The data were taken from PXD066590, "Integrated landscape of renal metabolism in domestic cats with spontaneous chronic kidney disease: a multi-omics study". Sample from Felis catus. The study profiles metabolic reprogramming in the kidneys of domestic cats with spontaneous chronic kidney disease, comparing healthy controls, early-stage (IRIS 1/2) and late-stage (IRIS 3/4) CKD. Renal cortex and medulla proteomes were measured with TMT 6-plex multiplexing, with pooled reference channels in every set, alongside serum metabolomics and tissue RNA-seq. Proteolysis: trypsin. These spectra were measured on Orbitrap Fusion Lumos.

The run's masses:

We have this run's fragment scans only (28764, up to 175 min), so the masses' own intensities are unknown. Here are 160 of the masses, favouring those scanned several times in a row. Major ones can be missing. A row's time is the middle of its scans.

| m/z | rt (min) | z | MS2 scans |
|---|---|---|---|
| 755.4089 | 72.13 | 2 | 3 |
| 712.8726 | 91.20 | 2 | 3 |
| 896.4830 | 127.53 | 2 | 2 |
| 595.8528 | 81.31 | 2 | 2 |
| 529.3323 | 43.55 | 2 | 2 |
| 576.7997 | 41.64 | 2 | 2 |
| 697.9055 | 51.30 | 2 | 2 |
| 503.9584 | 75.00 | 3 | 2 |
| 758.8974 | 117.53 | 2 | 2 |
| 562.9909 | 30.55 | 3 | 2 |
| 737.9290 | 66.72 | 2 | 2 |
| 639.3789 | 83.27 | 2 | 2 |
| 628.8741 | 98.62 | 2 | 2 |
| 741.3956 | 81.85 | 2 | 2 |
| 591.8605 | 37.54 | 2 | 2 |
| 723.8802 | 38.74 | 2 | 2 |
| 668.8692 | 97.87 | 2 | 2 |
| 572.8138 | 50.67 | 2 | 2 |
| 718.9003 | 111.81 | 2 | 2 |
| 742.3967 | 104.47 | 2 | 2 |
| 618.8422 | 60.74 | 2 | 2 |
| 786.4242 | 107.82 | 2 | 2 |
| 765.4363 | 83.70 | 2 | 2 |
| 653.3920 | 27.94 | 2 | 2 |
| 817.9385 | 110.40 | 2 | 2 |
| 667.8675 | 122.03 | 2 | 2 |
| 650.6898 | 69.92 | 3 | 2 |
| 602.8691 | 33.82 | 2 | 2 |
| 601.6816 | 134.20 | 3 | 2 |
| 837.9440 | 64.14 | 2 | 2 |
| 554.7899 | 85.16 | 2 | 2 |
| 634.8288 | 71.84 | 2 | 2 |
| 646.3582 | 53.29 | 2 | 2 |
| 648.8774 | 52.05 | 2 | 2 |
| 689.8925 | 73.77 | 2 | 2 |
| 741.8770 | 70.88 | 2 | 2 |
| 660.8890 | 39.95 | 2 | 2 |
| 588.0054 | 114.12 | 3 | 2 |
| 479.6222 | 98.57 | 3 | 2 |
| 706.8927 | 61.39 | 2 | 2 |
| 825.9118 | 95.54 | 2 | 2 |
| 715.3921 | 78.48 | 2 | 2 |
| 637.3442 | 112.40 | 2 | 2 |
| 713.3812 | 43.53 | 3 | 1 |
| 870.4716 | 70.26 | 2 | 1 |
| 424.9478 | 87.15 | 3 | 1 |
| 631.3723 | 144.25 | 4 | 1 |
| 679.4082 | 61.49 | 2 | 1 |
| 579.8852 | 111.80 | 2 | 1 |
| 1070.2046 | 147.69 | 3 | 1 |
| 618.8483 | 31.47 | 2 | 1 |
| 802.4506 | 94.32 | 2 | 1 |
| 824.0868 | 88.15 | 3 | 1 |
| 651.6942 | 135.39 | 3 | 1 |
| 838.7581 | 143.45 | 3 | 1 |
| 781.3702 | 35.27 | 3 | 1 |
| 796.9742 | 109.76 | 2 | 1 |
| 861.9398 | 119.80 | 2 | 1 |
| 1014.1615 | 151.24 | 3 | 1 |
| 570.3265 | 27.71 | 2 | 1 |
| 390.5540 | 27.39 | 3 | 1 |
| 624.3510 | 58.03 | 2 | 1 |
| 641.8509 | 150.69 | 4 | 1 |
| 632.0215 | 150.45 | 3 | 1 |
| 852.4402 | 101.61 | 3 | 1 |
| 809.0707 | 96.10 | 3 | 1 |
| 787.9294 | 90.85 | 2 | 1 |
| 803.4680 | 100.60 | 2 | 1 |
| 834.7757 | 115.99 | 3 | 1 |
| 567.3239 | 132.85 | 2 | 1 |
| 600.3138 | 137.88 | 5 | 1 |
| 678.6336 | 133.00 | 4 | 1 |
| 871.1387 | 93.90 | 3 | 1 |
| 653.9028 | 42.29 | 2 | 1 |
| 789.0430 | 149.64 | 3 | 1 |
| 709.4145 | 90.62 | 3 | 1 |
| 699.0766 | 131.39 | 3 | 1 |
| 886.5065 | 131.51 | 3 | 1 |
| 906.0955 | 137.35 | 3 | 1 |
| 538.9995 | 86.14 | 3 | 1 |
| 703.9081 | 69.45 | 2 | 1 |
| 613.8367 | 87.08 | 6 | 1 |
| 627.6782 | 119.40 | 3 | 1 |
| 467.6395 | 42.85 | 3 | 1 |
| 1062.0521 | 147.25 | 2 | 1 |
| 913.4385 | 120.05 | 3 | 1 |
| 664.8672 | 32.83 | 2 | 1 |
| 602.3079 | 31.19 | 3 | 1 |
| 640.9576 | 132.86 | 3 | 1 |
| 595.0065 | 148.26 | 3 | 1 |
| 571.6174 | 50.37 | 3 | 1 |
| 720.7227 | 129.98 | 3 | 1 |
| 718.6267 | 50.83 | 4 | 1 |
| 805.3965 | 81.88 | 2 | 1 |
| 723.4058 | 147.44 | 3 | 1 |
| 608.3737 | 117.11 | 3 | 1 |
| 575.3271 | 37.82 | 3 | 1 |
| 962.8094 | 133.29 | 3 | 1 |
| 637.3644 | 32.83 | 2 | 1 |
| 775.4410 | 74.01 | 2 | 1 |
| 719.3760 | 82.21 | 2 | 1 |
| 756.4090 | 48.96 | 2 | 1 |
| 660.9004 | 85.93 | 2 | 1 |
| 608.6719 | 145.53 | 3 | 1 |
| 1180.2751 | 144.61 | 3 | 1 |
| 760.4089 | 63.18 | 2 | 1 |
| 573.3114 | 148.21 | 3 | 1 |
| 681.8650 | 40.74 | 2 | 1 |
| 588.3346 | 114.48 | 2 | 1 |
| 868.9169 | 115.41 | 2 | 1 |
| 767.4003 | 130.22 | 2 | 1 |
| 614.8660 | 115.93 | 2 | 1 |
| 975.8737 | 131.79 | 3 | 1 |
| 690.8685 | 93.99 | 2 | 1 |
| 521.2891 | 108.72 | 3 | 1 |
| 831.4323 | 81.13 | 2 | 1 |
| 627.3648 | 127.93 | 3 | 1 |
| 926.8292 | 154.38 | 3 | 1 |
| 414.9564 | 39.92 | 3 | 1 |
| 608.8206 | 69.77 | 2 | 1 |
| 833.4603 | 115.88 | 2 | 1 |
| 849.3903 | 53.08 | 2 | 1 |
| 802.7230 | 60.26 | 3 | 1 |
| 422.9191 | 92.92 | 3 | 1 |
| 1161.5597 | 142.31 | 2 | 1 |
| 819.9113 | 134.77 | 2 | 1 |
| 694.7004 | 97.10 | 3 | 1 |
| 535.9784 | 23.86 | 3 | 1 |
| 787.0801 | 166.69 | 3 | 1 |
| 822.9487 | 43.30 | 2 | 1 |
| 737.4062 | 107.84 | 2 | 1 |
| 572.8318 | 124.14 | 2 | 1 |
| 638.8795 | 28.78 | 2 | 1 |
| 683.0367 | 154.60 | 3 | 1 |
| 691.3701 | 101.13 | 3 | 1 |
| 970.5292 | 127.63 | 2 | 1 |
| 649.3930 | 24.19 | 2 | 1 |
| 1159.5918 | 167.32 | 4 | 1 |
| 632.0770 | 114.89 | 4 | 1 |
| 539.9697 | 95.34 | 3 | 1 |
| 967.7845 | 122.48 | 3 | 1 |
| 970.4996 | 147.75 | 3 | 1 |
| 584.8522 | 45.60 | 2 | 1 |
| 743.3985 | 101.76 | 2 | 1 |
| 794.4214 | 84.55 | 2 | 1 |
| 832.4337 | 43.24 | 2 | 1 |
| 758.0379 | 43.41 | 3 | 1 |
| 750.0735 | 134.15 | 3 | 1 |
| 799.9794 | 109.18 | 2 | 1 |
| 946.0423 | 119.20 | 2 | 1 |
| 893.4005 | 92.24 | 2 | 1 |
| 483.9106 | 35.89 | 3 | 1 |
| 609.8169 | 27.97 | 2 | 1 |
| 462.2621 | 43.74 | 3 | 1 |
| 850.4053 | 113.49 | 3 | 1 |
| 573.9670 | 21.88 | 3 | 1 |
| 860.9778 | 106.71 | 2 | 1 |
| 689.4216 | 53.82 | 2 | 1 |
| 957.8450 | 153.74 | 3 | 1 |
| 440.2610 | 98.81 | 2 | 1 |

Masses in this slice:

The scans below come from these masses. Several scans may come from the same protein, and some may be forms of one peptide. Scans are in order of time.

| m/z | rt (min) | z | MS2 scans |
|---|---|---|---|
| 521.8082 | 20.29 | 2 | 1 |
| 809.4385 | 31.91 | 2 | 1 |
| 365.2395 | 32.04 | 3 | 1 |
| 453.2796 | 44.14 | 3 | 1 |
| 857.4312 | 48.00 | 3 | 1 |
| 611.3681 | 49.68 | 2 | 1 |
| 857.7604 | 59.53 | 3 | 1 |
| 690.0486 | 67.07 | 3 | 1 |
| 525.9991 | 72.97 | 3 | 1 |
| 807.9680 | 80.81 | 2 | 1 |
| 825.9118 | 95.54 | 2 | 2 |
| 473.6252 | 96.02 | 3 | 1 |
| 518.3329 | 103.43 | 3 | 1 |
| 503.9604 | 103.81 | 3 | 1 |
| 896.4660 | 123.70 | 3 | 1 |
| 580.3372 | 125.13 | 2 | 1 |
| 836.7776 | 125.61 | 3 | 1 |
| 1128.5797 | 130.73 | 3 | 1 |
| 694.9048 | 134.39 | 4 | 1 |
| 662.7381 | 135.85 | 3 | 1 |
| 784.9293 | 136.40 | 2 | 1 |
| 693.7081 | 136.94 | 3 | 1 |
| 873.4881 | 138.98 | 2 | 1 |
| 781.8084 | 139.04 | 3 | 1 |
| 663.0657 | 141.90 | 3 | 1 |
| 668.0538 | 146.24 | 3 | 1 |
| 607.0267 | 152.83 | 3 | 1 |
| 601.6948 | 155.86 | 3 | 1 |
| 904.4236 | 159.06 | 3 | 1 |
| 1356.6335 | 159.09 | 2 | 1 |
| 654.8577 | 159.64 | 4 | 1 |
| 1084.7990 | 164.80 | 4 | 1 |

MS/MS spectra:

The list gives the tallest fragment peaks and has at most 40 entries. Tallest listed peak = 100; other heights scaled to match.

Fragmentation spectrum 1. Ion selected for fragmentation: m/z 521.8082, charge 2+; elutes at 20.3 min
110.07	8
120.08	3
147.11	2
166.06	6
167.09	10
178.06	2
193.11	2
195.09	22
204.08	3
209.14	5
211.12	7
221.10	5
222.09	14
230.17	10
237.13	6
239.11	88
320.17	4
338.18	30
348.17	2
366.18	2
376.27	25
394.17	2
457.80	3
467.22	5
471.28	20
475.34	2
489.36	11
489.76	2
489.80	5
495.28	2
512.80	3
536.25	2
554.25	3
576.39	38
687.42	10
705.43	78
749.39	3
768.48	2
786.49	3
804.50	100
Proposed sequence: THVESLK[+229.1629] [high]
Source protein: Acyl-coenzyme A oxidase (ACOX3, A0ABI7Z2U2)
Peaks accounted for:
immonium H 110.07
HV-CO internal 209.14
a2 211.12
b2-H2O 221.10
whole tag 230.17
HV internal 237.13
b2 239.11
b3-H2O 320.17
b3 338.18
HVE-H2O internal 348.17
HVE internal 366.18
y1 376.27
b4 467.22
y6²⁺ 471.28
y2 489.36
precursor-H2O²⁺ 512.80
b5-H2O 536.25
b5 554.25
y3 576.39
y4-H2O 687.42
y4 705.43
y5-H2O 786.49
y5 804.50

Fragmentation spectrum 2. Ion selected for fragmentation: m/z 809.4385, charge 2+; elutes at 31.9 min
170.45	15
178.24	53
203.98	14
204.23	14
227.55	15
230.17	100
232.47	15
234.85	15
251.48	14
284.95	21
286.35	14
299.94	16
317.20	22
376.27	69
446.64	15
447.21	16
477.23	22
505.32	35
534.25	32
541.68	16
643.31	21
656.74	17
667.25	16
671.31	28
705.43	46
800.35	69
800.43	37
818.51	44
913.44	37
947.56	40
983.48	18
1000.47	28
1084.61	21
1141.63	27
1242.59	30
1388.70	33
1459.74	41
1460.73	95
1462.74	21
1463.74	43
Proposed sequence: [+229.1629]-SC[+57.0215]GHELSLEK[+229.1629] [high]
Source protein: Acyl-coenzyme A oxidase (ACOX3, A0ABI7Z2U2)
Peaks accounted for:
whole tag 230.17
b1 317.20
y1 376.27
b2 477.23
y2 505.32
b3 534.25
a4 643.31
b4 671.31
y4 705.43
b5 800.35
precursor-H2O²⁺ 800.43
y5 818.51
b6 913.44
y6 947.56
b7 1000.47
y7 1084.61
y8 1141.63
b9 1242.59

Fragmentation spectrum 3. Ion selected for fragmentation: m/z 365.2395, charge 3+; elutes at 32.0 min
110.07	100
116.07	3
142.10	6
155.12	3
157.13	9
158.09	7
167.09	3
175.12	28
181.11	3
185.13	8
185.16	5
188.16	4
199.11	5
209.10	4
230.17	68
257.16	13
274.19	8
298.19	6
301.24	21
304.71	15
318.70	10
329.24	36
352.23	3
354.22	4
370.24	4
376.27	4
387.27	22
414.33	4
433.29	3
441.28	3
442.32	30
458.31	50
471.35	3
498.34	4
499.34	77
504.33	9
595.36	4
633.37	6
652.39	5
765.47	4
Proposed sequence: [+229.1629]-VLGHALVR [high]
Source protein: Acyl-coenzyme A oxidase (ACOX3, A0ABI7Z2U2)
Peaks accounted for:
immonium H 110.07
AL-CO internal 157.13
y1-NH3 158.09
y1 175.12
HA-CO internal 181.11
AL internal 185.13
HA internal 209.10
whole tag 230.17
y2-NH3 257.16
y2 274.19
y5²⁺ 298.19
a1 301.24
b4²⁺ 318.70
b1 329.24
b5²⁺ 354.22
y3-NH3 370.24
y3 387.27
a2 414.33
y4-NH3 441.28
b2 442.32
y4 458.31
a3 471.35
b3 499.34
y5 595.36
y6 652.39
y7 765.47

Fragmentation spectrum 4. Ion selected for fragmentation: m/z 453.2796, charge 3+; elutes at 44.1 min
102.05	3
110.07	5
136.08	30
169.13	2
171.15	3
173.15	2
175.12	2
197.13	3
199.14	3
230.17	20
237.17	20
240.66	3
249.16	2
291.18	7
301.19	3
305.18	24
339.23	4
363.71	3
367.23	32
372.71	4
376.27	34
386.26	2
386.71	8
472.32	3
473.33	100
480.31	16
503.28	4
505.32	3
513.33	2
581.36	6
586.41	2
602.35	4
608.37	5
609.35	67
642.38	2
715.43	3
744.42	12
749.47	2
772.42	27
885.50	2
Proposed sequence: [+229.1629]-HLEYLPK[+229.1629] [high]
Source protein: Acyl-coenzyme A oxidase (ACOX3, A0ABI7Z2U2)
Peaks accounted for:
immonium E 102.05
immonium H 110.07
immonium Y 136.08
whole tag 230.17
y2²⁺ 237.17
b2²⁺ 240.66
b3²⁺ 305.18
a1 339.23
b1 367.23
y1 376.27
b4²⁺ 386.71
y2 473.33
b2 480.31
a3 581.36
y3 586.41
b3 609.35
a4 744.42
y4 749.47
b4 772.42
b5 885.50

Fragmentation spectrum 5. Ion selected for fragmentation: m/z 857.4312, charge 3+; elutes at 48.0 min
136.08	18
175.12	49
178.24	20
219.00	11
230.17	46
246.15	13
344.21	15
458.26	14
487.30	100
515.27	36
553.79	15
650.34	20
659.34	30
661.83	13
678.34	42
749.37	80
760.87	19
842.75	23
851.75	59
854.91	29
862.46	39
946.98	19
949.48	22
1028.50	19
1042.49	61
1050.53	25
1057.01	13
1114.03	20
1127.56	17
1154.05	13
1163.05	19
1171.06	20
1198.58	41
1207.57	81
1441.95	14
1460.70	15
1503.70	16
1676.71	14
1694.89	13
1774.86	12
Proposed sequence: [+229.1629]-NNGYAISTPTSEQYRGDGIAAR [high]
Source protein: 2-oxoisovalerate dehydrogenase subunit alpha (TMEM91, A0ABI7XAC1)
Peaks accounted for:
immonium Y 136.08
y1 175.12
whole tag 230.17
y2 246.15
b1 344.21
b2 458.26
y5 487.30
b3 515.27
y10²⁺ 553.79
a4 650.34
y7 659.34
y12²⁺ 661.83
b4 678.34
b5 749.37
y14²⁺ 760.87
precursor-NH3³⁺ 851.75
y16²⁺ 854.91
b6 862.46
y18²⁺ 946.98
b7 949.48
y19²⁺ 1028.50
b17²⁺ 1042.49
b8 1050.53
y20²⁺ 1057.01
y21²⁺ 1114.03
b19²⁺ 1127.56
b20-H2O²⁺ 1154.05
b21²⁺ 1198.58
y14-NH3 1503.70

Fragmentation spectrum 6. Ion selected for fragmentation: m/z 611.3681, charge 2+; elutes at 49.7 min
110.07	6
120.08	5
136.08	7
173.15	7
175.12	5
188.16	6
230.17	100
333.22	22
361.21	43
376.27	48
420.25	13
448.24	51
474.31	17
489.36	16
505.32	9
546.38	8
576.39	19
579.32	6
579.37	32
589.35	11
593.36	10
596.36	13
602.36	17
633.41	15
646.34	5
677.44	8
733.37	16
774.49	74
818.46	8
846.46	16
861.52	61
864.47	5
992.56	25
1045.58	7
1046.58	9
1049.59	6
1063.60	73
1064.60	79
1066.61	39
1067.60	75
Proposed sequence: [+229.1629]-MSPTSLK[+229.1629] [high]
Source protein: 3-hydroxyisobutyryl-CoA hydrolase (HIBCH, A0ABI7ZCK7)
Peaks accounted for:
whole tag 230.17
a1 333.22
b1 361.21
y1 376.27
a2 420.25
b2 448.24
y2 489.36
y3 576.39
precursor-H2O²⁺ 602.36
b4 646.34
y4 677.44
b5 733.37
y5 774.49
a6 818.46
b6 846.46
y6 861.52

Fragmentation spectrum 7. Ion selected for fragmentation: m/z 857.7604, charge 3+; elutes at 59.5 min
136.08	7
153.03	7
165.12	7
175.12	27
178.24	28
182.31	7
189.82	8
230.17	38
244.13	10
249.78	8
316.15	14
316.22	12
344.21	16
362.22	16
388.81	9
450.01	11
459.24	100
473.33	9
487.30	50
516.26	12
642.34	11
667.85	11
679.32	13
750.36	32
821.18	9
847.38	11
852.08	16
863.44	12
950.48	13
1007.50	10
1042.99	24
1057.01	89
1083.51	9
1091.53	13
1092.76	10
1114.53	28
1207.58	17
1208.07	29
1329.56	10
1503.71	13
Against scan 5, this peptide measures about 0.99 Da heavier. Recurring here: scan 5's b1, y1, y5 and y20²⁺. Moved by the same mass: scan 5's b2 to 459.24, b3 to 516.26, b4 to 679.32, b5 to 750.36, b6 to 863.44.
Proposed sequence: [+229.1629]-NN[+0.9840]GYAISTPTSEQYRGDGIAAR [fairly high]
Source protein: 2-oxoisovalerate dehydrogenase subunit alpha (TMEM91, A0ABI7XAC1)
Peaks accounted for:
immonium Y 136.08
y1 175.12
whole tag 230.17
a1 316.22
b1 344.21
b2 459.24
y5 487.30
b3 516.26
b4 679.32
b5 750.36
precursor-NH3³⁺ 852.08
b6 863.44
b7 950.48
b17²⁺ 1042.99
y20²⁺ 1057.01
y21²⁺ 1114.53
y14-NH3 1503.71

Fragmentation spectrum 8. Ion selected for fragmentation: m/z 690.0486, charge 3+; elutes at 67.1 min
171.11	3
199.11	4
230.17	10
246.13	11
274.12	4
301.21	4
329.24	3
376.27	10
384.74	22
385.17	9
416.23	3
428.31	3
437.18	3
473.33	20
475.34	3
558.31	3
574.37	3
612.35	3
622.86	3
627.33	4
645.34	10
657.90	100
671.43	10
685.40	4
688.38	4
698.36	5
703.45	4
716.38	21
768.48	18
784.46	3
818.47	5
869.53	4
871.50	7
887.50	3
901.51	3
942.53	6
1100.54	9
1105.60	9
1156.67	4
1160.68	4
Proposed sequence: [+229.1629]-ADAASAPTADVTPPTPK[+229.1629] [high]
Source protein: PDZ GRASP-type domain-containing protein (GORASP2, A0ABI7YVC2)
Peaks accounted for:
PT-CO internal 171.11
PT internal 199.11
whole tag 230.17
b1 301.21
y1 376.27
y5²⁺ 384.74
PTAD internal 385.17
b2 416.23
y2 473.33
b4 558.31
y3 574.37
b5-H2O 627.33
b5 645.34
y4 671.43
a6 688.38
b6-H2O 698.36
b6 716.38
y5 768.48
y6 869.53
b10 1100.54

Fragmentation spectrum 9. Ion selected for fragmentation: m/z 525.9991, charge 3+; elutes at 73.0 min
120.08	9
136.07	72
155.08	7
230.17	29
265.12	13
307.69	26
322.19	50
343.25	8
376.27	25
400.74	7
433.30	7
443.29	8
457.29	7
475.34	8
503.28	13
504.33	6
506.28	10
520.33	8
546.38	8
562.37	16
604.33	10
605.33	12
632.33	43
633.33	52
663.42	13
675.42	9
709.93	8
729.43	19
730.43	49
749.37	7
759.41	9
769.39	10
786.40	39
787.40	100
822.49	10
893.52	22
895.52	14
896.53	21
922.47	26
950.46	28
Proposed sequence: [+229.1629]-RLDVSLTSVK[+229.1629] [high]
Source protein: Galectin-3-binding protein (LGALS3BP, A0ABI7Y9R3)
Peaks accounted for:
whole tag 230.17
b3²⁺ 307.69
y1 376.27
b5²⁺ 400.74
b6²⁺ 457.29
y2 475.34
y3 562.37
y4 663.42
b6-NH3 896.53

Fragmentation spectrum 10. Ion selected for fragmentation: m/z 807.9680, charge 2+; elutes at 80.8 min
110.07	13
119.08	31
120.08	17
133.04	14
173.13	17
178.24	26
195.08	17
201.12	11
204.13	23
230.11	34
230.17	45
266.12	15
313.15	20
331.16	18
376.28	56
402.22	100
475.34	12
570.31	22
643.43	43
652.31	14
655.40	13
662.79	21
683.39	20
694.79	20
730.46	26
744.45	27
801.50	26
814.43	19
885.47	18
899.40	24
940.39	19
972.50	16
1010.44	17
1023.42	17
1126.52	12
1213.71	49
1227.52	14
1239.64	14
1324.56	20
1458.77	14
Proposed sequence: [+229.1629]-GDPALMASPAVK[+229.1629] [high]
Source protein: NAD(P)H-hydrate epimerase (NAXE, A0ABI7X533)
Peaks accounted for:
whole tag 230.17
y1 376.28
b2 402.22
y2 475.34
b4 570.31
y4 643.43
a5 655.40
b5 683.39
y5 730.46
y6 801.50
b6 814.43
b7 885.47
b8 972.50
y10 1213.71

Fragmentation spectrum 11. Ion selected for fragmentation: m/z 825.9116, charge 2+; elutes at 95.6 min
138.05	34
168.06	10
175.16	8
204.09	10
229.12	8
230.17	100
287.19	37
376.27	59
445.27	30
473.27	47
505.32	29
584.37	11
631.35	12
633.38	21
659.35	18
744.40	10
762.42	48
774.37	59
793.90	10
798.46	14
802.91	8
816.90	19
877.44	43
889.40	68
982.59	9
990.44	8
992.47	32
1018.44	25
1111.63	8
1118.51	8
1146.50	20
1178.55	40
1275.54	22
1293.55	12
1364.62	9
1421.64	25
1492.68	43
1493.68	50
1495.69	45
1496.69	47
Proposed sequence: [+229.1629]-GWWDDEQEK[+229.1629] [high]
Source protein: 2-oxoisovalerate dehydrogenase subunit alpha (TMEM91, A0ABI7XAC1)
Peaks accounted for:
whole tag 230.17
b1 287.19
y1 376.27
a2 445.27
b2 473.27
y2 505.32
a3 631.35
y3 633.38
b3 659.35
y4-H2O 744.40
y4 762.42
b4 774.37
precursor-H2O²⁺ 816.90
y5 877.44
b5 889.40
a6 990.44
y6 992.47
b6 1018.44
a7 1118.51
b7 1146.50
y7 1178.55
b8 1275.54
y8 1364.62

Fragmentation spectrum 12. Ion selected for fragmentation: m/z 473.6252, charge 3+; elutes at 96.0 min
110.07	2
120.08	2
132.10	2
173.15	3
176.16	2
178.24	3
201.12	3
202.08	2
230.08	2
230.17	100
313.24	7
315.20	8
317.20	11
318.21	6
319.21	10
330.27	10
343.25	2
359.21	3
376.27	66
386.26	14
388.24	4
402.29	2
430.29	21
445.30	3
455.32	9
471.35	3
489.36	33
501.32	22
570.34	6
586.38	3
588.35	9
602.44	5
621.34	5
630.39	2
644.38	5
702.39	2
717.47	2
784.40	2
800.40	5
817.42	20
Proposed sequence: [+229.1629]-SLASNDLK[+229.1629]L [high]
Source protein: 3-hydroxyisobutyryl-CoA hydrolase (HIBCH, A0ABI7ZCK7)
Peaks accounted for:
y1 132.10
whole tag 230.17
b1 317.20
a2 402.29
b2 430.29
y2-H2O 471.35
y2 489.36
b3 501.32
b4-H2O 570.34
DLK[+229.1629] internal 586.38
b4 588.35
y3 602.44
b8²⁺ 644.38
b5 702.39
y4 717.47
b6-NH3 800.40
b6 817.42

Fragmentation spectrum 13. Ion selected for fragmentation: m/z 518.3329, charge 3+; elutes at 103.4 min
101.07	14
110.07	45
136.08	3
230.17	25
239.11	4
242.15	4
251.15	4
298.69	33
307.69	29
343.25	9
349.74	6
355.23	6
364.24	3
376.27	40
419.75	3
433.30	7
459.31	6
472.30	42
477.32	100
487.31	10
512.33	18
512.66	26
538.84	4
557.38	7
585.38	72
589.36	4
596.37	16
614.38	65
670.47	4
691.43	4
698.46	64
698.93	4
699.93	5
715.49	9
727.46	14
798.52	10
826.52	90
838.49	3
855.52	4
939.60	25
Proposed sequence: [+229.1629]-LEILQIHTK[+229.1629] [high]
Source protein: Transitional endoplasmic reticulum ATPase (VCP, A0ABI7XMA1)
Peaks accounted for:
immonium Q 101.07
immonium H 110.07
whole tag 230.17
HT internal 239.11
LQ internal 242.15
IH internal 251.15
y3-H2O²⁺ 298.69
y3²⁺ 307.69
b1 343.25
y4-H2O²⁺ 355.23
y4²⁺ 364.24
y1 376.27
y5-NH3²⁺ 419.75
y2-H2O 459.31
b2 472.30
y2 477.32
precursor-H2O³⁺ 512.33
precursor-H2O³⁺ iso1 512.66
b7²⁺ 538.84
a3 557.38
b3 585.38
b8²⁺ 589.36
y3-H2O 596.37
y3 614.38
a4 670.47
b4 698.46
y4 727.46
a5 798.52
b5 826.52
y5-NH3 838.49
y5 855.52
b6 939.60

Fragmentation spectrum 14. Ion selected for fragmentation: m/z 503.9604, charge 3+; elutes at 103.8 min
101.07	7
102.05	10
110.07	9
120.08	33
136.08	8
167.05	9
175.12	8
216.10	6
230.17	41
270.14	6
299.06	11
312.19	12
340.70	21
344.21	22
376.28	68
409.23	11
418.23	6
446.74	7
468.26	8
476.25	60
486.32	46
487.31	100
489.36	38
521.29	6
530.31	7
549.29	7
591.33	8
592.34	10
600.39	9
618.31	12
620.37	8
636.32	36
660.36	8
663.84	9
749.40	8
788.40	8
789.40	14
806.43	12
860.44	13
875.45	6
Proposed sequence: [+229.1629]-DGFSLGSQLK[+229.1629] [high]
Source protein: Myosin XVIIIA (MYO18A, A0ABI8AK07)
Peaks accounted for:
immonium Q 101.07
immonium F 120.08
whole tag 230.17
y4-NH3²⁺ 344.21
y1 376.28
y2 489.36
a3 521.29
b3 549.29
y3-NH3 600.39
b4-H2O 618.31
b4 636.32
b5 749.40
b6 806.43
b7-H2O 875.45

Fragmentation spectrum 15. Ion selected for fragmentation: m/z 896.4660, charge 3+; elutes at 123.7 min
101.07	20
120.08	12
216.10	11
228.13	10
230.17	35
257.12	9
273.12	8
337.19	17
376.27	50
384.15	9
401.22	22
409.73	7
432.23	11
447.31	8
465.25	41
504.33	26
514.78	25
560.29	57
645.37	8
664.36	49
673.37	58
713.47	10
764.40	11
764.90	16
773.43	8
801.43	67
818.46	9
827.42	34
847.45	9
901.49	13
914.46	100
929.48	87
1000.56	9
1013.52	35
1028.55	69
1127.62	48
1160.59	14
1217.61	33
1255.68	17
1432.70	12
Proposed sequence: [+229.1629]-SDQLQQVVQSQGFVSYC[+57.0215]QK[+229.1629] [high]
Source protein: Protein transport protein Sec31A (SEC31A, A0ABI7YAX8)
Peaks accounted for:
immonium Q 101.07
immonium F 120.08
QS internal 216.10
QV internal 228.13
whole tag 230.17
QQ internal 257.12
SQG internal 273.12
y1 376.27
b2 432.23
y2 504.33
b3 560.29
a4 645.37
y3 664.36
b4 673.37
a5 773.43
b5 801.43
y4 827.42
a6 901.49
y5 914.46
b6 929.48
a7 1000.56
y6 1013.52
b7 1028.55
b8 1127.62
y7 1160.59
y8 1217.61
b9 1255.68
y10 1432.70

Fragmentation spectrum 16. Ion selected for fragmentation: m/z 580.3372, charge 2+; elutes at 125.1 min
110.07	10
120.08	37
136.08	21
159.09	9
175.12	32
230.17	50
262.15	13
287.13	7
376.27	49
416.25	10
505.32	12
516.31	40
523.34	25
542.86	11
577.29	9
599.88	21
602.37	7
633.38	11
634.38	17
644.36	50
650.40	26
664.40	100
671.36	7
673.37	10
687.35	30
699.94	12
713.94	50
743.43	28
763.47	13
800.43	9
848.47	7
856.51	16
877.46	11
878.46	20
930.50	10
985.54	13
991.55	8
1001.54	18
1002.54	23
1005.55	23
Proposed sequence: [+229.1629]-WLDVIER [high]
Source protein: Rab-GAP TBC domain-containing protein (TBC1D10A, A0ABI7YQM1)
Peaks accounted for:
immonium W 159.09
y1 175.12
whole tag 230.17
y2-NH3 287.13
b1 416.25
y4 516.31
b3 644.36
b4 743.43
b5 856.51

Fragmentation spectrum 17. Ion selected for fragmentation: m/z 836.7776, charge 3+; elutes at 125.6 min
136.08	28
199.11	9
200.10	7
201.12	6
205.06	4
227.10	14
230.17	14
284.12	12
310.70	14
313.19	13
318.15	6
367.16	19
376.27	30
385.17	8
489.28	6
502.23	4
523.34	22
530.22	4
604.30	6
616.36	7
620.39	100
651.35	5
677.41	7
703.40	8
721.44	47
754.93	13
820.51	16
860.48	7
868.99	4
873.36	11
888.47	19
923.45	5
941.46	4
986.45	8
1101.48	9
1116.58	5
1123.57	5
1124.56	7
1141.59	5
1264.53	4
Proposed sequence: QALLNQTGDVTPEGTYVTPFK[+229.1629] [fairly high]
Source protein: Acyl-coenzyme A oxidase (ACOX3, A0ABI7Z2U2)
Peaks accounted for:
immonium Y 136.08
TP internal 199.11
b2 200.10
VT internal 201.12
PE internal 227.10
whole tag 230.17
PEG internal 284.12
y3²⁺ 310.70
b3 313.19
y1 376.27
TPEG internal 385.17
y2 523.34
y3 620.39
b6-NH3 651.35
y4 721.44
y5 820.51
b9-H2O 923.45
b9 941.46
b11-H2O 1123.57
b11-NH3 1124.56
b11 1141.59

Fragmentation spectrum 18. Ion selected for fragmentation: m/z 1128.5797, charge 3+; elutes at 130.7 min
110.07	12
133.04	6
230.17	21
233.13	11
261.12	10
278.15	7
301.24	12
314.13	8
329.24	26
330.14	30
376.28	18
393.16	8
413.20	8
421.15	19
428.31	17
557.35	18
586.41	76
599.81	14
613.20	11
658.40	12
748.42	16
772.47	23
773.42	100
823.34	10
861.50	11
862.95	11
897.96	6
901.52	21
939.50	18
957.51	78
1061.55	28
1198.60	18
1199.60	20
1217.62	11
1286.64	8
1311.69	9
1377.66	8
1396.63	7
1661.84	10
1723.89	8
Proposed sequence: [+229.1629]-VVETDPSPYC[+57.0215]IVAPDTVIHC[+57.0215]EGEPIK[+229.1629] [high]
Source protein: Transitional endoplasmic reticulum ATPase (VCP, A0ABI7XMA1)
Peaks accounted for:
immonium H 110.07
immonium C(cam) 133.04
whole tag 230.17
PY-CO internal 233.13
PY internal 261.12
a1 301.24
TDP internal 314.13
b1 329.24
y1 376.28
PDTV internal 413.20
PYC[+57.0215] internal 421.15
b2 428.31
b3 557.35
y3 586.41
y8²⁺ 599.81
b4 658.40
y5 772.47
b5 773.42
y14²⁺ 897.96
y6 901.52
b7-H2O 939.50
b7 957.51
y7 1061.55
y8 1198.60
b9-H2O 1199.60
b9 1217.62
y9 1311.69
b10 1377.66
y13 1723.89

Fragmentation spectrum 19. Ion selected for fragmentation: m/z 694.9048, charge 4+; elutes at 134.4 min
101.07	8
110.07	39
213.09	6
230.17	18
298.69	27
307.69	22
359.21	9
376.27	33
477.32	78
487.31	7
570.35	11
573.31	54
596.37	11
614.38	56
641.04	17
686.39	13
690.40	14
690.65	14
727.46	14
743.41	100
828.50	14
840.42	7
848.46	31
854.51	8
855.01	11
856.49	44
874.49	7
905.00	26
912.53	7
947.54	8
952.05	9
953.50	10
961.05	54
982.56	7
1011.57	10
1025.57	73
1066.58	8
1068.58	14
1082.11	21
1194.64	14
Against scan 13, the neutral mass is about 1223.61 Da heavier. Shared peaks include that scan's y1, y2, y3, y3²⁺ and y4.
Proposed sequence: [+229.1629]-EVDIGIPDATGRLEILQIHTK[+229.1629] [high]
Source protein: Transitional endoplasmic reticulum ATPase (VCP, A0ABI7XMA1)
Peaks accounted for:
immonium Q 101.07
immonium H 110.07
PD internal 213.09
whole tag 230.17
y3-H2O²⁺ 298.69
y3²⁺ 307.69
b1 359.21
y1 376.27
y2 477.32
y13³⁺ 570.35
b3 573.31
y3-H2O 596.37
y3 614.38
y15³⁺ 641.04
b4 686.39
precursor-H2O⁴⁺ 690.40
precursor-NH3⁴⁺ 690.65
y4 727.46
b5 743.41
a6 828.50
b14²⁺ 848.46
y13²⁺ 855.01
b6 856.49
b15²⁺ 905.00
y14²⁺ 912.53
y15-H2O²⁺ 952.05
y15²⁺ 961.05
b17²⁺ 1025.57
b8 1068.58
b18²⁺ 1082.11

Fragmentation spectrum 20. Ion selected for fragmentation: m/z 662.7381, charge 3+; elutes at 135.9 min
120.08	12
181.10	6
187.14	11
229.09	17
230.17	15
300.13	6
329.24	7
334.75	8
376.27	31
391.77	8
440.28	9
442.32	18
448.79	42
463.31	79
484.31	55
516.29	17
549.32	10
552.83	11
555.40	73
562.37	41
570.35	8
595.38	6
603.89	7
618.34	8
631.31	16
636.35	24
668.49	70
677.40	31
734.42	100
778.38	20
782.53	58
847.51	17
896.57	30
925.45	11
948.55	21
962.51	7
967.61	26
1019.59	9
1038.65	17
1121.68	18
Proposed sequence: [+229.1629]-VLLINNAATLGDVSK[+229.1629] [high]
Source protein: Sepiapterin reductase (SPR, A0ABI7XKL8)
Peaks accounted for:
NN internal 229.09
whole tag 230.17
NNA internal 300.13
b1 329.24
y1 376.27
b2 442.32
y2 463.31
b3 555.40
y3 562.37
b4 668.49
y4 677.40
y5 734.42
b5 782.53
y6 847.51
b6 896.57
y7 948.55
b7 967.61
y8 1019.59
b8 1038.65
b9-H2O 1121.68

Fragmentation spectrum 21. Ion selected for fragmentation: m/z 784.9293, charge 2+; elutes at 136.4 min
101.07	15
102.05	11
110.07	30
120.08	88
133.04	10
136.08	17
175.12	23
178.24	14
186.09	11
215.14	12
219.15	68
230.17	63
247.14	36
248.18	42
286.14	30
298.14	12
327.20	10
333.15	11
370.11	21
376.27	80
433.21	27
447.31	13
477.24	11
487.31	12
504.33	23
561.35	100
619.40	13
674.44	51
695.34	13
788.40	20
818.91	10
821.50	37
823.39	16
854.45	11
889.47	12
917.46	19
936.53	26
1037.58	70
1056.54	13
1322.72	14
Proposed sequence: FVADVTDFLGQK[+229.1629] [high]
Source protein: Galectin-3-binding protein (LGALS3BP, A0ABI7Y9R3)
Peaks accounted for:
immonium Q 101.07
immonium F 120.08
GQ internal 186.09
a2 219.15
whole tag 230.17
b2 247.14
VAD internal 286.14
y1 376.27
b4 433.21
TDFL internal 477.24
y2-NH3 487.31
y2 504.33
y3 561.35
y4 674.44
y5 821.50
y6 936.53
y7 1037.58
y10 1322.72

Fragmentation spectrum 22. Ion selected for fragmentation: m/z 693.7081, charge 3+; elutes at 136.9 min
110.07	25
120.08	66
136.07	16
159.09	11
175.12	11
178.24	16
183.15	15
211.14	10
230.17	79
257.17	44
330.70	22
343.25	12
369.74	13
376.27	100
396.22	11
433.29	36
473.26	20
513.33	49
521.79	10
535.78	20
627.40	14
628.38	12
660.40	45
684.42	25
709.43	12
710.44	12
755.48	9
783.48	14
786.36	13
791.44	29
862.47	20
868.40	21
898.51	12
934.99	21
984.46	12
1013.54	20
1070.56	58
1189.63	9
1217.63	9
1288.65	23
Proposed sequence: [+229.1629]-LGLNGVDN[+0.9840]GFAMFHK[+229.1629] [high]
Source protein: Acyl-coenzyme A oxidase (ACOX3, A0ABI7Z2U2)
Peaks accounted for:
immonium H 110.07
immonium F 120.08
whole tag 230.17
y2²⁺ 257.17
y3²⁺ 330.70
b1 343.25
y1 376.27
y4²⁺ 396.22
y2 513.33
b4 627.40
y3 660.40
b5 684.42
b6 783.48
y4 791.44
y5 862.47
b7 898.51
b8 1013.54
b9 1070.56
a10 1189.63
b10 1217.63
b11 1288.65

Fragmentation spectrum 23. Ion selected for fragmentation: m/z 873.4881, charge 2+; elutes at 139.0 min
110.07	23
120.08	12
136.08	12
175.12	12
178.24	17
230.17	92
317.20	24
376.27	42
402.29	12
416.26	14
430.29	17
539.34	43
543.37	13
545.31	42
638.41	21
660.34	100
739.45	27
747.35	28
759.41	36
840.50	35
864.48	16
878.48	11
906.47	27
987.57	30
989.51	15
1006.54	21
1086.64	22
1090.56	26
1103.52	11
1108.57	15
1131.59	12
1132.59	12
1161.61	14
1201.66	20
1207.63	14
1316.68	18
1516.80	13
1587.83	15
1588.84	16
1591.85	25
Proposed sequence: [+229.1629]-SLDDVFTTVYK[+229.1629] [high]
Source protein: Cytochrome b5 heme-binding domain-containing protein (NENF, A0ABI7W6X1)
Peaks accounted for:
immonium F 120.08
immonium Y 136.08
whole tag 230.17
b1 317.20
y1 376.27
a2 402.29
b2 430.29
y2 539.34
b3 545.31
y3 638.41
b4 660.34
y4 739.45
b5 759.41
y5 840.50
precursor-H2O²⁺ 864.48
a6 878.48
b6 906.47
y6 987.57
b7-H2O 989.51
y7 1086.64
b8-H2O 1090.56
b8 1108.57
y8 1201.66
b9 1207.63
y9 1316.68

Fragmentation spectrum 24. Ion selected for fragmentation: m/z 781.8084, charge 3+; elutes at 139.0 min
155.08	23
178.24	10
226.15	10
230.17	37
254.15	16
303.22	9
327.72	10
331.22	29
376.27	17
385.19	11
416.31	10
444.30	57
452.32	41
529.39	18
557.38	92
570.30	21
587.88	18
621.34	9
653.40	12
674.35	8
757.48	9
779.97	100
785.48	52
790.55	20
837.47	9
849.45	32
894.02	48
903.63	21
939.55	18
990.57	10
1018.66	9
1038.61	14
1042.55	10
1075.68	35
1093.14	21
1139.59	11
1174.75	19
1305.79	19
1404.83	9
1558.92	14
Proposed sequence: [+229.1629]-TLLPMPGVMVGDIGK[+229.1629]K[+229.1629] [high]
Source protein: Acyl-coenzyme A oxidase (ACOX3, A0ABI7Z2U2)
Peaks accounted for:
PG internal 155.08
whole tag 230.17
PGV internal 254.15
a1 303.22
b1 331.22
y1 376.27
MPGV internal 385.19
a2 416.31
b2 444.30
y4²⁺ 452.32
a3 529.39
b3 557.38
y7²⁺ 587.88
y8²⁺ 653.40
a5 757.48
y11²⁺ 779.97
b5 785.48
y3 790.55
y13²⁺ 894.02
y4 903.63
b7 939.55
y5 1018.66
b8 1038.61
y6 1075.68
y7 1174.75
y8 1305.79
y11 1558.92

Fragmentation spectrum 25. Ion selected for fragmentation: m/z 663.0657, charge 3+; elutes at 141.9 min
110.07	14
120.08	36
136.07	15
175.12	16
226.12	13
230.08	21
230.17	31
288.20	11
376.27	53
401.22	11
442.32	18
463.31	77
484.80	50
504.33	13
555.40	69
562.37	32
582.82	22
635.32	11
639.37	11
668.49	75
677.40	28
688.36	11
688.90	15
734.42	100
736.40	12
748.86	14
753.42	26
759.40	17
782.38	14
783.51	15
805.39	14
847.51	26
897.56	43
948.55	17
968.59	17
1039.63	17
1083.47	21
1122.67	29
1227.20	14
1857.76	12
Relative to scan 20, the neutral mass is about 0.98 Da heavier. Recurring here: scan 20's b4, y1, y2, y3, y4, y5, y6 and y7. Moved by the same mass: that scan's b5 to 783.51, b6 to 897.56, b7 to 968.59, b8 to 1039.63.
Proposed sequence: [+229.1629]-VLLIN[+0.9840]NAATLGDVSK[+229.1629] [high]
Source protein: Sepiapterin reductase (SPR, A0ABI7XKL8)
Peaks accounted for:
N[+0.9840]N internal 230.08
whole tag 230.17
y1 376.27
b2 442.32
y2 463.31
b3 555.40
y3 562.37
b4 668.49
y4 677.40
y5 734.42
b5 783.51
y6 847.51
b6 897.56
y7 948.55
b7 968.59
b8 1039.63
b9-H2O 1122.67

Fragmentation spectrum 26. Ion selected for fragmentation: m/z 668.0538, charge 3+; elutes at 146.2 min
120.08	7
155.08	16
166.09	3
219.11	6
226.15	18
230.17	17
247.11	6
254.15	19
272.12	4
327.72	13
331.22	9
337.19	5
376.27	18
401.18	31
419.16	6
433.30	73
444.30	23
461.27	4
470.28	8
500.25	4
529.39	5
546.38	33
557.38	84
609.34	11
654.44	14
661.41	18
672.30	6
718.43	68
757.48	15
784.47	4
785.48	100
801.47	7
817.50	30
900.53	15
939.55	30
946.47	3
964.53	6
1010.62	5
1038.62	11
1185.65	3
Against scan 24, this peptide measures about 341.26 Da lighter. The peaks in common include scan 24's b1, b2, b3, b5, b7, b8 and y1. Moved by the same mass, divided by the ion's charge: scan 24's y8 to 964.53 (y7 here), y11²⁺ to 609.34 (y10²⁺ here).
Proposed sequence: [+229.1629]-TLLPMPGVM[+15.9949]VGDIGK[+229.1629] [high]
Source protein: Acyl-coenzyme A oxidase (ACOX3, A0ABI7Z2U2)
Peaks accounted for:
PG internal 155.08
VM[+15.9949]-CO internal 219.11
whole tag 230.17
VM[+15.9949] internal 247.11
PGV internal 254.15
VGD internal 272.12
b1 331.22
y1 376.27
PGVM[+15.9949] internal 401.18
M[+15.9949]VGD internal 419.16
y2 433.30
b2 444.30
PGVM[+15.9949]V internal 500.25
a3 529.39
y3 546.38
b3 557.38
y10²⁺ 609.34
b4 654.44
y4 661.41
y5 718.43
a5 757.48
b5 785.48
y6 817.50
y7-CH4SO 900.53
b7 939.55
y7 964.53
a8 1010.62
b8 1038.62
b9 1185.65

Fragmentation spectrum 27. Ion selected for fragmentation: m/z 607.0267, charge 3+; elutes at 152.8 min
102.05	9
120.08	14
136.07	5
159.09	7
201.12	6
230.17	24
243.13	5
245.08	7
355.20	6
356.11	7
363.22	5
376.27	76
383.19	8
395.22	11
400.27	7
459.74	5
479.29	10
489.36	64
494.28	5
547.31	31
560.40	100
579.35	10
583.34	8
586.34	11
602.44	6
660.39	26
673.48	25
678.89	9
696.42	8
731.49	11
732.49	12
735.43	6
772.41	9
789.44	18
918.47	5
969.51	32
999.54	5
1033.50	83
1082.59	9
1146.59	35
Proposed sequence: [+229.1629]-LGM[+15.9949]LEEDLIALK[+229.1629] [high]
Source protein: 3-hydroxyisobutyryl-CoA hydrolase (HIBCH, A0ABI7ZCK7)
Peaks accounted for:
immonium E 102.05
whole tag 230.17
LE internal 243.13
ED internal 245.08
y1 376.27
b2 400.27
y2 489.36
b3 547.31
y3 560.40
b4 660.39
y4 673.48
b5 789.44
b6 918.47
b7-CH4SO 969.51
b7 1033.50
b8-CH4SO 1082.59
b8 1146.59

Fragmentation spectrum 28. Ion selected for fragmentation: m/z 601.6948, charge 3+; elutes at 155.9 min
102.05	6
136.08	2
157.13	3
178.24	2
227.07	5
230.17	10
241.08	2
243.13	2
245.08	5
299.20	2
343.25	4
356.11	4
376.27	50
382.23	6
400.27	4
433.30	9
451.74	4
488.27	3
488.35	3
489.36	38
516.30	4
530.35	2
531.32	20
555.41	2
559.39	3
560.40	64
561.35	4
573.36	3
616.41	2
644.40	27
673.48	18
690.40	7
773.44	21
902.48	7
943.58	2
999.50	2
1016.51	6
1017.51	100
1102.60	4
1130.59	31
Against scan 27, this peptide measures about 16.00 Da lighter. Recurring here: scan 27's b2, y1, y2, y3 and y4. Shifted by that mass: that scan's b3 to 531.32, b4 to 644.40, b5 to 773.44, b6 to 902.48, b7 to 1017.51.
Proposed sequence: [+229.1629]-LGMLEEDLIALK[+229.1629] [high]
Source protein: 3-hydroxyisobutyryl-CoA hydrolase (HIBCH, A0ABI7ZCK7)
Peaks accounted for:
immonium E 102.05
ED-H2O internal 227.07
whole tag 230.17
LE internal 243.13
ED internal 245.08
b1 343.25
y1 376.27
b2 400.27
y2 489.36
b3 531.32
y3 560.40
a4 616.41
b4 644.40
y4 673.48
b5 773.44
b6 902.48
b7-H2O 999.50
b7 1017.51
a8 1102.60
b8 1130.59

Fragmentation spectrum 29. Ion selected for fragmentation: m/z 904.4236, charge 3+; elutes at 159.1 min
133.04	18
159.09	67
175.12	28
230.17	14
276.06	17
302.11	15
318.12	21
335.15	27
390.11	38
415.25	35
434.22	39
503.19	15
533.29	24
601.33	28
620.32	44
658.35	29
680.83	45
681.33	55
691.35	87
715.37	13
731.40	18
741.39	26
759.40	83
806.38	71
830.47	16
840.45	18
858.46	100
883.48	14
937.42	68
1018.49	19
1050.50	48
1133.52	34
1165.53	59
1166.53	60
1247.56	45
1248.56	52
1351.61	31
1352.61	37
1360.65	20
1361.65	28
Proposed sequence: [+229.1629]-GQWGTVC[+57.0215]DNLWDLMDASVVC[+57.0215]R [high]
Source protein: Galectin-3-binding protein (LGALS3BP, A0ABI7Y9R3)
Peaks accounted for:
immonium C(cam) 133.04
immonium W 159.09
y1 175.12
whole tag 230.17
C[+57.0215]D internal 276.06
WD internal 302.11
y2-NH3 318.12
y2 335.15
C[+57.0215]DN internal 390.11
b2 415.25
y3 434.22
C[+57.0215]DNL internal 503.19
y4 533.29
b3 601.33
y5 620.32
b4 658.35
y6 691.35
a5 731.40
b5-H2O 741.39
b5 759.40
y7 806.38
a6 830.47
b6-H2O 840.45
b6 858.46
y8 937.42
b7 1018.49
y9 1050.50
b8 1133.52
y10 1165.53
y10 iso1 1166.53
b9 1247.56
b9 iso1 1248.56
y11 1351.61
y11 iso1 1352.61
b10 1360.65
b10 iso1 1361.65

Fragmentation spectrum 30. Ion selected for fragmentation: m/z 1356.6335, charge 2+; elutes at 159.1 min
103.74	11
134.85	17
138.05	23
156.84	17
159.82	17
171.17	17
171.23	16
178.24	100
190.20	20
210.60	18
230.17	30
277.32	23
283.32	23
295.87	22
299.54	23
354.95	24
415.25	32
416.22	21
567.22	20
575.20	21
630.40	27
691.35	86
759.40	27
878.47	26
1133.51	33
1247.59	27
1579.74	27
Proposed sequence: [+229.1629]-GQWGTVC[+57.0215]DNLWDLMDASVVC[+57.0215]R via the M+1 peak [fairly high]
Source protein: Galectin-3-binding protein (LGALS3BP, A0ABI7Y9R3)
Peaks accounted for:
whole tag 230.17
b2 415.25
y6 691.35
b5 759.40
b8 1133.51
b9 1247.59

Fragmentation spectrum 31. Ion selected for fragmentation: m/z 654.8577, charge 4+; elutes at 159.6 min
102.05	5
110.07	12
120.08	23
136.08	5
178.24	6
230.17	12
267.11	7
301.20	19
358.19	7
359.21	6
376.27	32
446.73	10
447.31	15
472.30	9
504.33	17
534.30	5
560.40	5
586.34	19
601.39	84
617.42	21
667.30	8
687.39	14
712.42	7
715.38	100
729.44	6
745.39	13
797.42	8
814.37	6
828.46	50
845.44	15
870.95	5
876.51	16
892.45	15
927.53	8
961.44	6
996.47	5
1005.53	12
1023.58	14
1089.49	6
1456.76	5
Proposed sequence: [+229.1629]-ELNELVSAIEEHFFQPQK[+229.1629] [high]
Source protein: Phosphoglucomutase 2 (PGM2, A0ABI7YVM4)
Peaks accounted for:
immonium E 102.05
immonium H 110.07
immonium F 120.08
whole tag 230.17
EH internal 267.11
y3²⁺ 301.20
b1 359.21
y1 376.27
b2 472.30
y2 504.33
b3 586.34
y3 601.39
a4 687.39
y4-NH3 712.42
b4 715.38
y4 729.44
b12²⁺ 797.42
b5 828.46
y12²⁺ 845.44
b13²⁺ 870.95
y5 876.51
b6 927.53
y6 1023.58
b11 1456.76

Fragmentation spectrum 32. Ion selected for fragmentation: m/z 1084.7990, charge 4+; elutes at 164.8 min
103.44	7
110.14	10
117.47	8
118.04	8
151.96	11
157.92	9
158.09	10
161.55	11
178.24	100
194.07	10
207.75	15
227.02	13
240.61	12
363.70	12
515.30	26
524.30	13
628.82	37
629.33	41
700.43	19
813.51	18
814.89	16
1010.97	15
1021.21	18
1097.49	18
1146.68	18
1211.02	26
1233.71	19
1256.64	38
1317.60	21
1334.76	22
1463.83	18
Proposed sequence: [+229.1629]-LGDLRNENDPNC[+57.0215]TYEGDNNVLLQQTSGYLLGLLELR [fairly high]
Source protein: Acyl-coenzyme A oxidase (ACOX3, A0ABI7Z2U2)
Peaks accounted for:
y1-NH3 158.09
b3 515.30
b9²⁺ 628.82
b9²⁺ iso1 629.33
y6 700.43
y7 813.51
b15²⁺ 1010.97
y10 1146.68
b19²⁺ 1211.02
y11 1233.71
b9 1256.64
y12 1334.76

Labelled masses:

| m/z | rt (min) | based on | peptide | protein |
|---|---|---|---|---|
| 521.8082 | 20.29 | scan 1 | THVESLK[+229.1629] | ACOX3 |
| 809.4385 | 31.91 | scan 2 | [+229.1629]-SC[+57.0215]GHELSLEK[+229.1629] | ACOX3 |
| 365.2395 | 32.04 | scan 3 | [+229.1629]-VLGHALVR | ACOX3 |
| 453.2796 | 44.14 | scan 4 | [+229.1629]-HLEYLPK[+229.1629] | ACOX3 |
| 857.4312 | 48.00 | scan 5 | [+229.1629]-NNGYAISTPTSEQYRGDGIAAR | TMEM91 |
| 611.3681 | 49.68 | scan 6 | [+229.1629]-MSPTSLK[+229.1629] | HIBCH |
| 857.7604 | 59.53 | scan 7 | [+229.1629]-NN[+0.9840]GYAISTPTSEQYRGDGIAAR | TMEM91 |
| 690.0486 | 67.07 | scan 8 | [+229.1629]-ADAASAPTADVTPPTPK[+229.1629] | GORASP2 |
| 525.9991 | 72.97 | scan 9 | [+229.1629]-RLDVSLTSVK[+229.1629] | LGALS3BP |
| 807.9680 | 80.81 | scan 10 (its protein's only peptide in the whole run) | [+229.1629]-GDPALMASPAVK[+229.1629] | NAXE (rests on one peptide) |
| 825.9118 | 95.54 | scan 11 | [+229.1629]-GWWDDEQEK[+229.1629] | TMEM91 |
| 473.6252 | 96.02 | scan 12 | [+229.1629]-SLASNDLK[+229.1629]L | HIBCH |
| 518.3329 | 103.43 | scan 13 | [+229.1629]-LEILQIHTK[+229.1629] | VCP |
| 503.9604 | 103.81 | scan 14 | [+229.1629]-DGFSLGSQLK[+229.1629] | MYO18A |
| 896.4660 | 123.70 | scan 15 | [+229.1629]-SDQLQQVVQSQGFVSYC[+57.0215]QK[+229.1629] | SEC31A |
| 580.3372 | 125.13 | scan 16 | [+229.1629]-WLDVIER | TBC1D10A |
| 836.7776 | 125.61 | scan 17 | QALLNQTGDVTPEGTYVTPFK[+229.1629] | ACOX3 |
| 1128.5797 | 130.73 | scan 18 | [+229.1629]-VVETDPSPYC[+57.0215]IVAPDTVIHC[+57.0215]EGEPIK[+229.1629] | VCP |
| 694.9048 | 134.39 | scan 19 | [+229.1629]-EVDIGIPDATGRLEILQIHTK[+229.1629] | VCP |
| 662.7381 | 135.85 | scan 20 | [+229.1629]-VLLINNAATLGDVSK[+229.1629] | SPR |
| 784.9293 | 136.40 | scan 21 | FVADVTDFLGQK[+229.1629] | LGALS3BP |
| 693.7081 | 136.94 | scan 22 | [+229.1629]-LGLNGVDN[+0.9840]GFAMFHK[+229.1629] | ACOX3 |
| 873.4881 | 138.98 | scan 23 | [+229.1629]-SLDDVFTTVYK[+229.1629] | NENF |
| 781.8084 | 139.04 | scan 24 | [+229.1629]-TLLPMPGVMVGDIGK[+229.1629]K[+229.1629] | ACOX3 |
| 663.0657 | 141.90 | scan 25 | [+229.1629]-VLLIN[+0.9840]NAATLGDVSK[+229.1629] | SPR |
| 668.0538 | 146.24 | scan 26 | [+229.1629]-TLLPMPGVM[+15.9949]VGDIGK[+229.1629] | ACOX3 |
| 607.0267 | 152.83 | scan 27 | [+229.1629]-LGM[+15.9949]LEEDLIALK[+229.1629] | HIBCH |
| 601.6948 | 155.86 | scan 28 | [+229.1629]-LGMLEEDLIALK[+229.1629] | HIBCH |
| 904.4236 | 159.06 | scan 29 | [+229.1629]-GQWGTVC[+57.0215]DNLWDLMDASVVC[+57.0215]R | LGALS3BP |
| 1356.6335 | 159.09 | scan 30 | [+229.1629]-GQWGTVC[+57.0215]DNLWDLMDASVVC[+57.0215]R via the M+1 peak | LGALS3BP |
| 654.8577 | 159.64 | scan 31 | [+229.1629]-ELNELVSAIEEHFFQPQK[+229.1629] | PGM2 |
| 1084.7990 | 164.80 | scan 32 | [+229.1629]-LGDLRNENDPNC[+57.0215]TYEGDNNVLLQQTSGYLLGLLELR | ACOX3 |

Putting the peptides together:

- Scans 1, 2, 3, 4, 17, 22, 24, 26 and 32: 9 peptides of Acyl-coenzyme A oxidase (ACOX3, A0ABI7Z2U2). These scans cover residues 64-73, 85-92, 140-146, 235-265, 271-291, 437-472 and 691-697 of its 700 residues.
- Scans 5, 7 and 11: 2 peptides of 2-oxoisovalerate dehydrogenase subunit alpha (TMEM91, A0ABI7XAC1). These scans cover residues 365-386 and 471-479 of its 544 residues.
- Scans 6, 12, 27 and 28: 3 peptides of 3-hydroxyisobutyryl-CoA hydrolase (HIBCH, A0ABI7ZCK7). These scans cover residues 222-233, 334-340 and 410-418 of its 418 residues.
- Scans 9, 21, 29 and 30: 3 peptides of Galectin-3-binding protein (LGALS3BP, A0ABI7Y9R3). These scans cover residues 43-63, 218-227 and 507-518 of its 562 residues.
- Scans 13, 18 and 19: 3 peptides of Transitional endoplasmic reticulum ATPase (VCP, A0ABI7XMA1). These scans cover residues 165-190 and 366-386 of its 747 residues.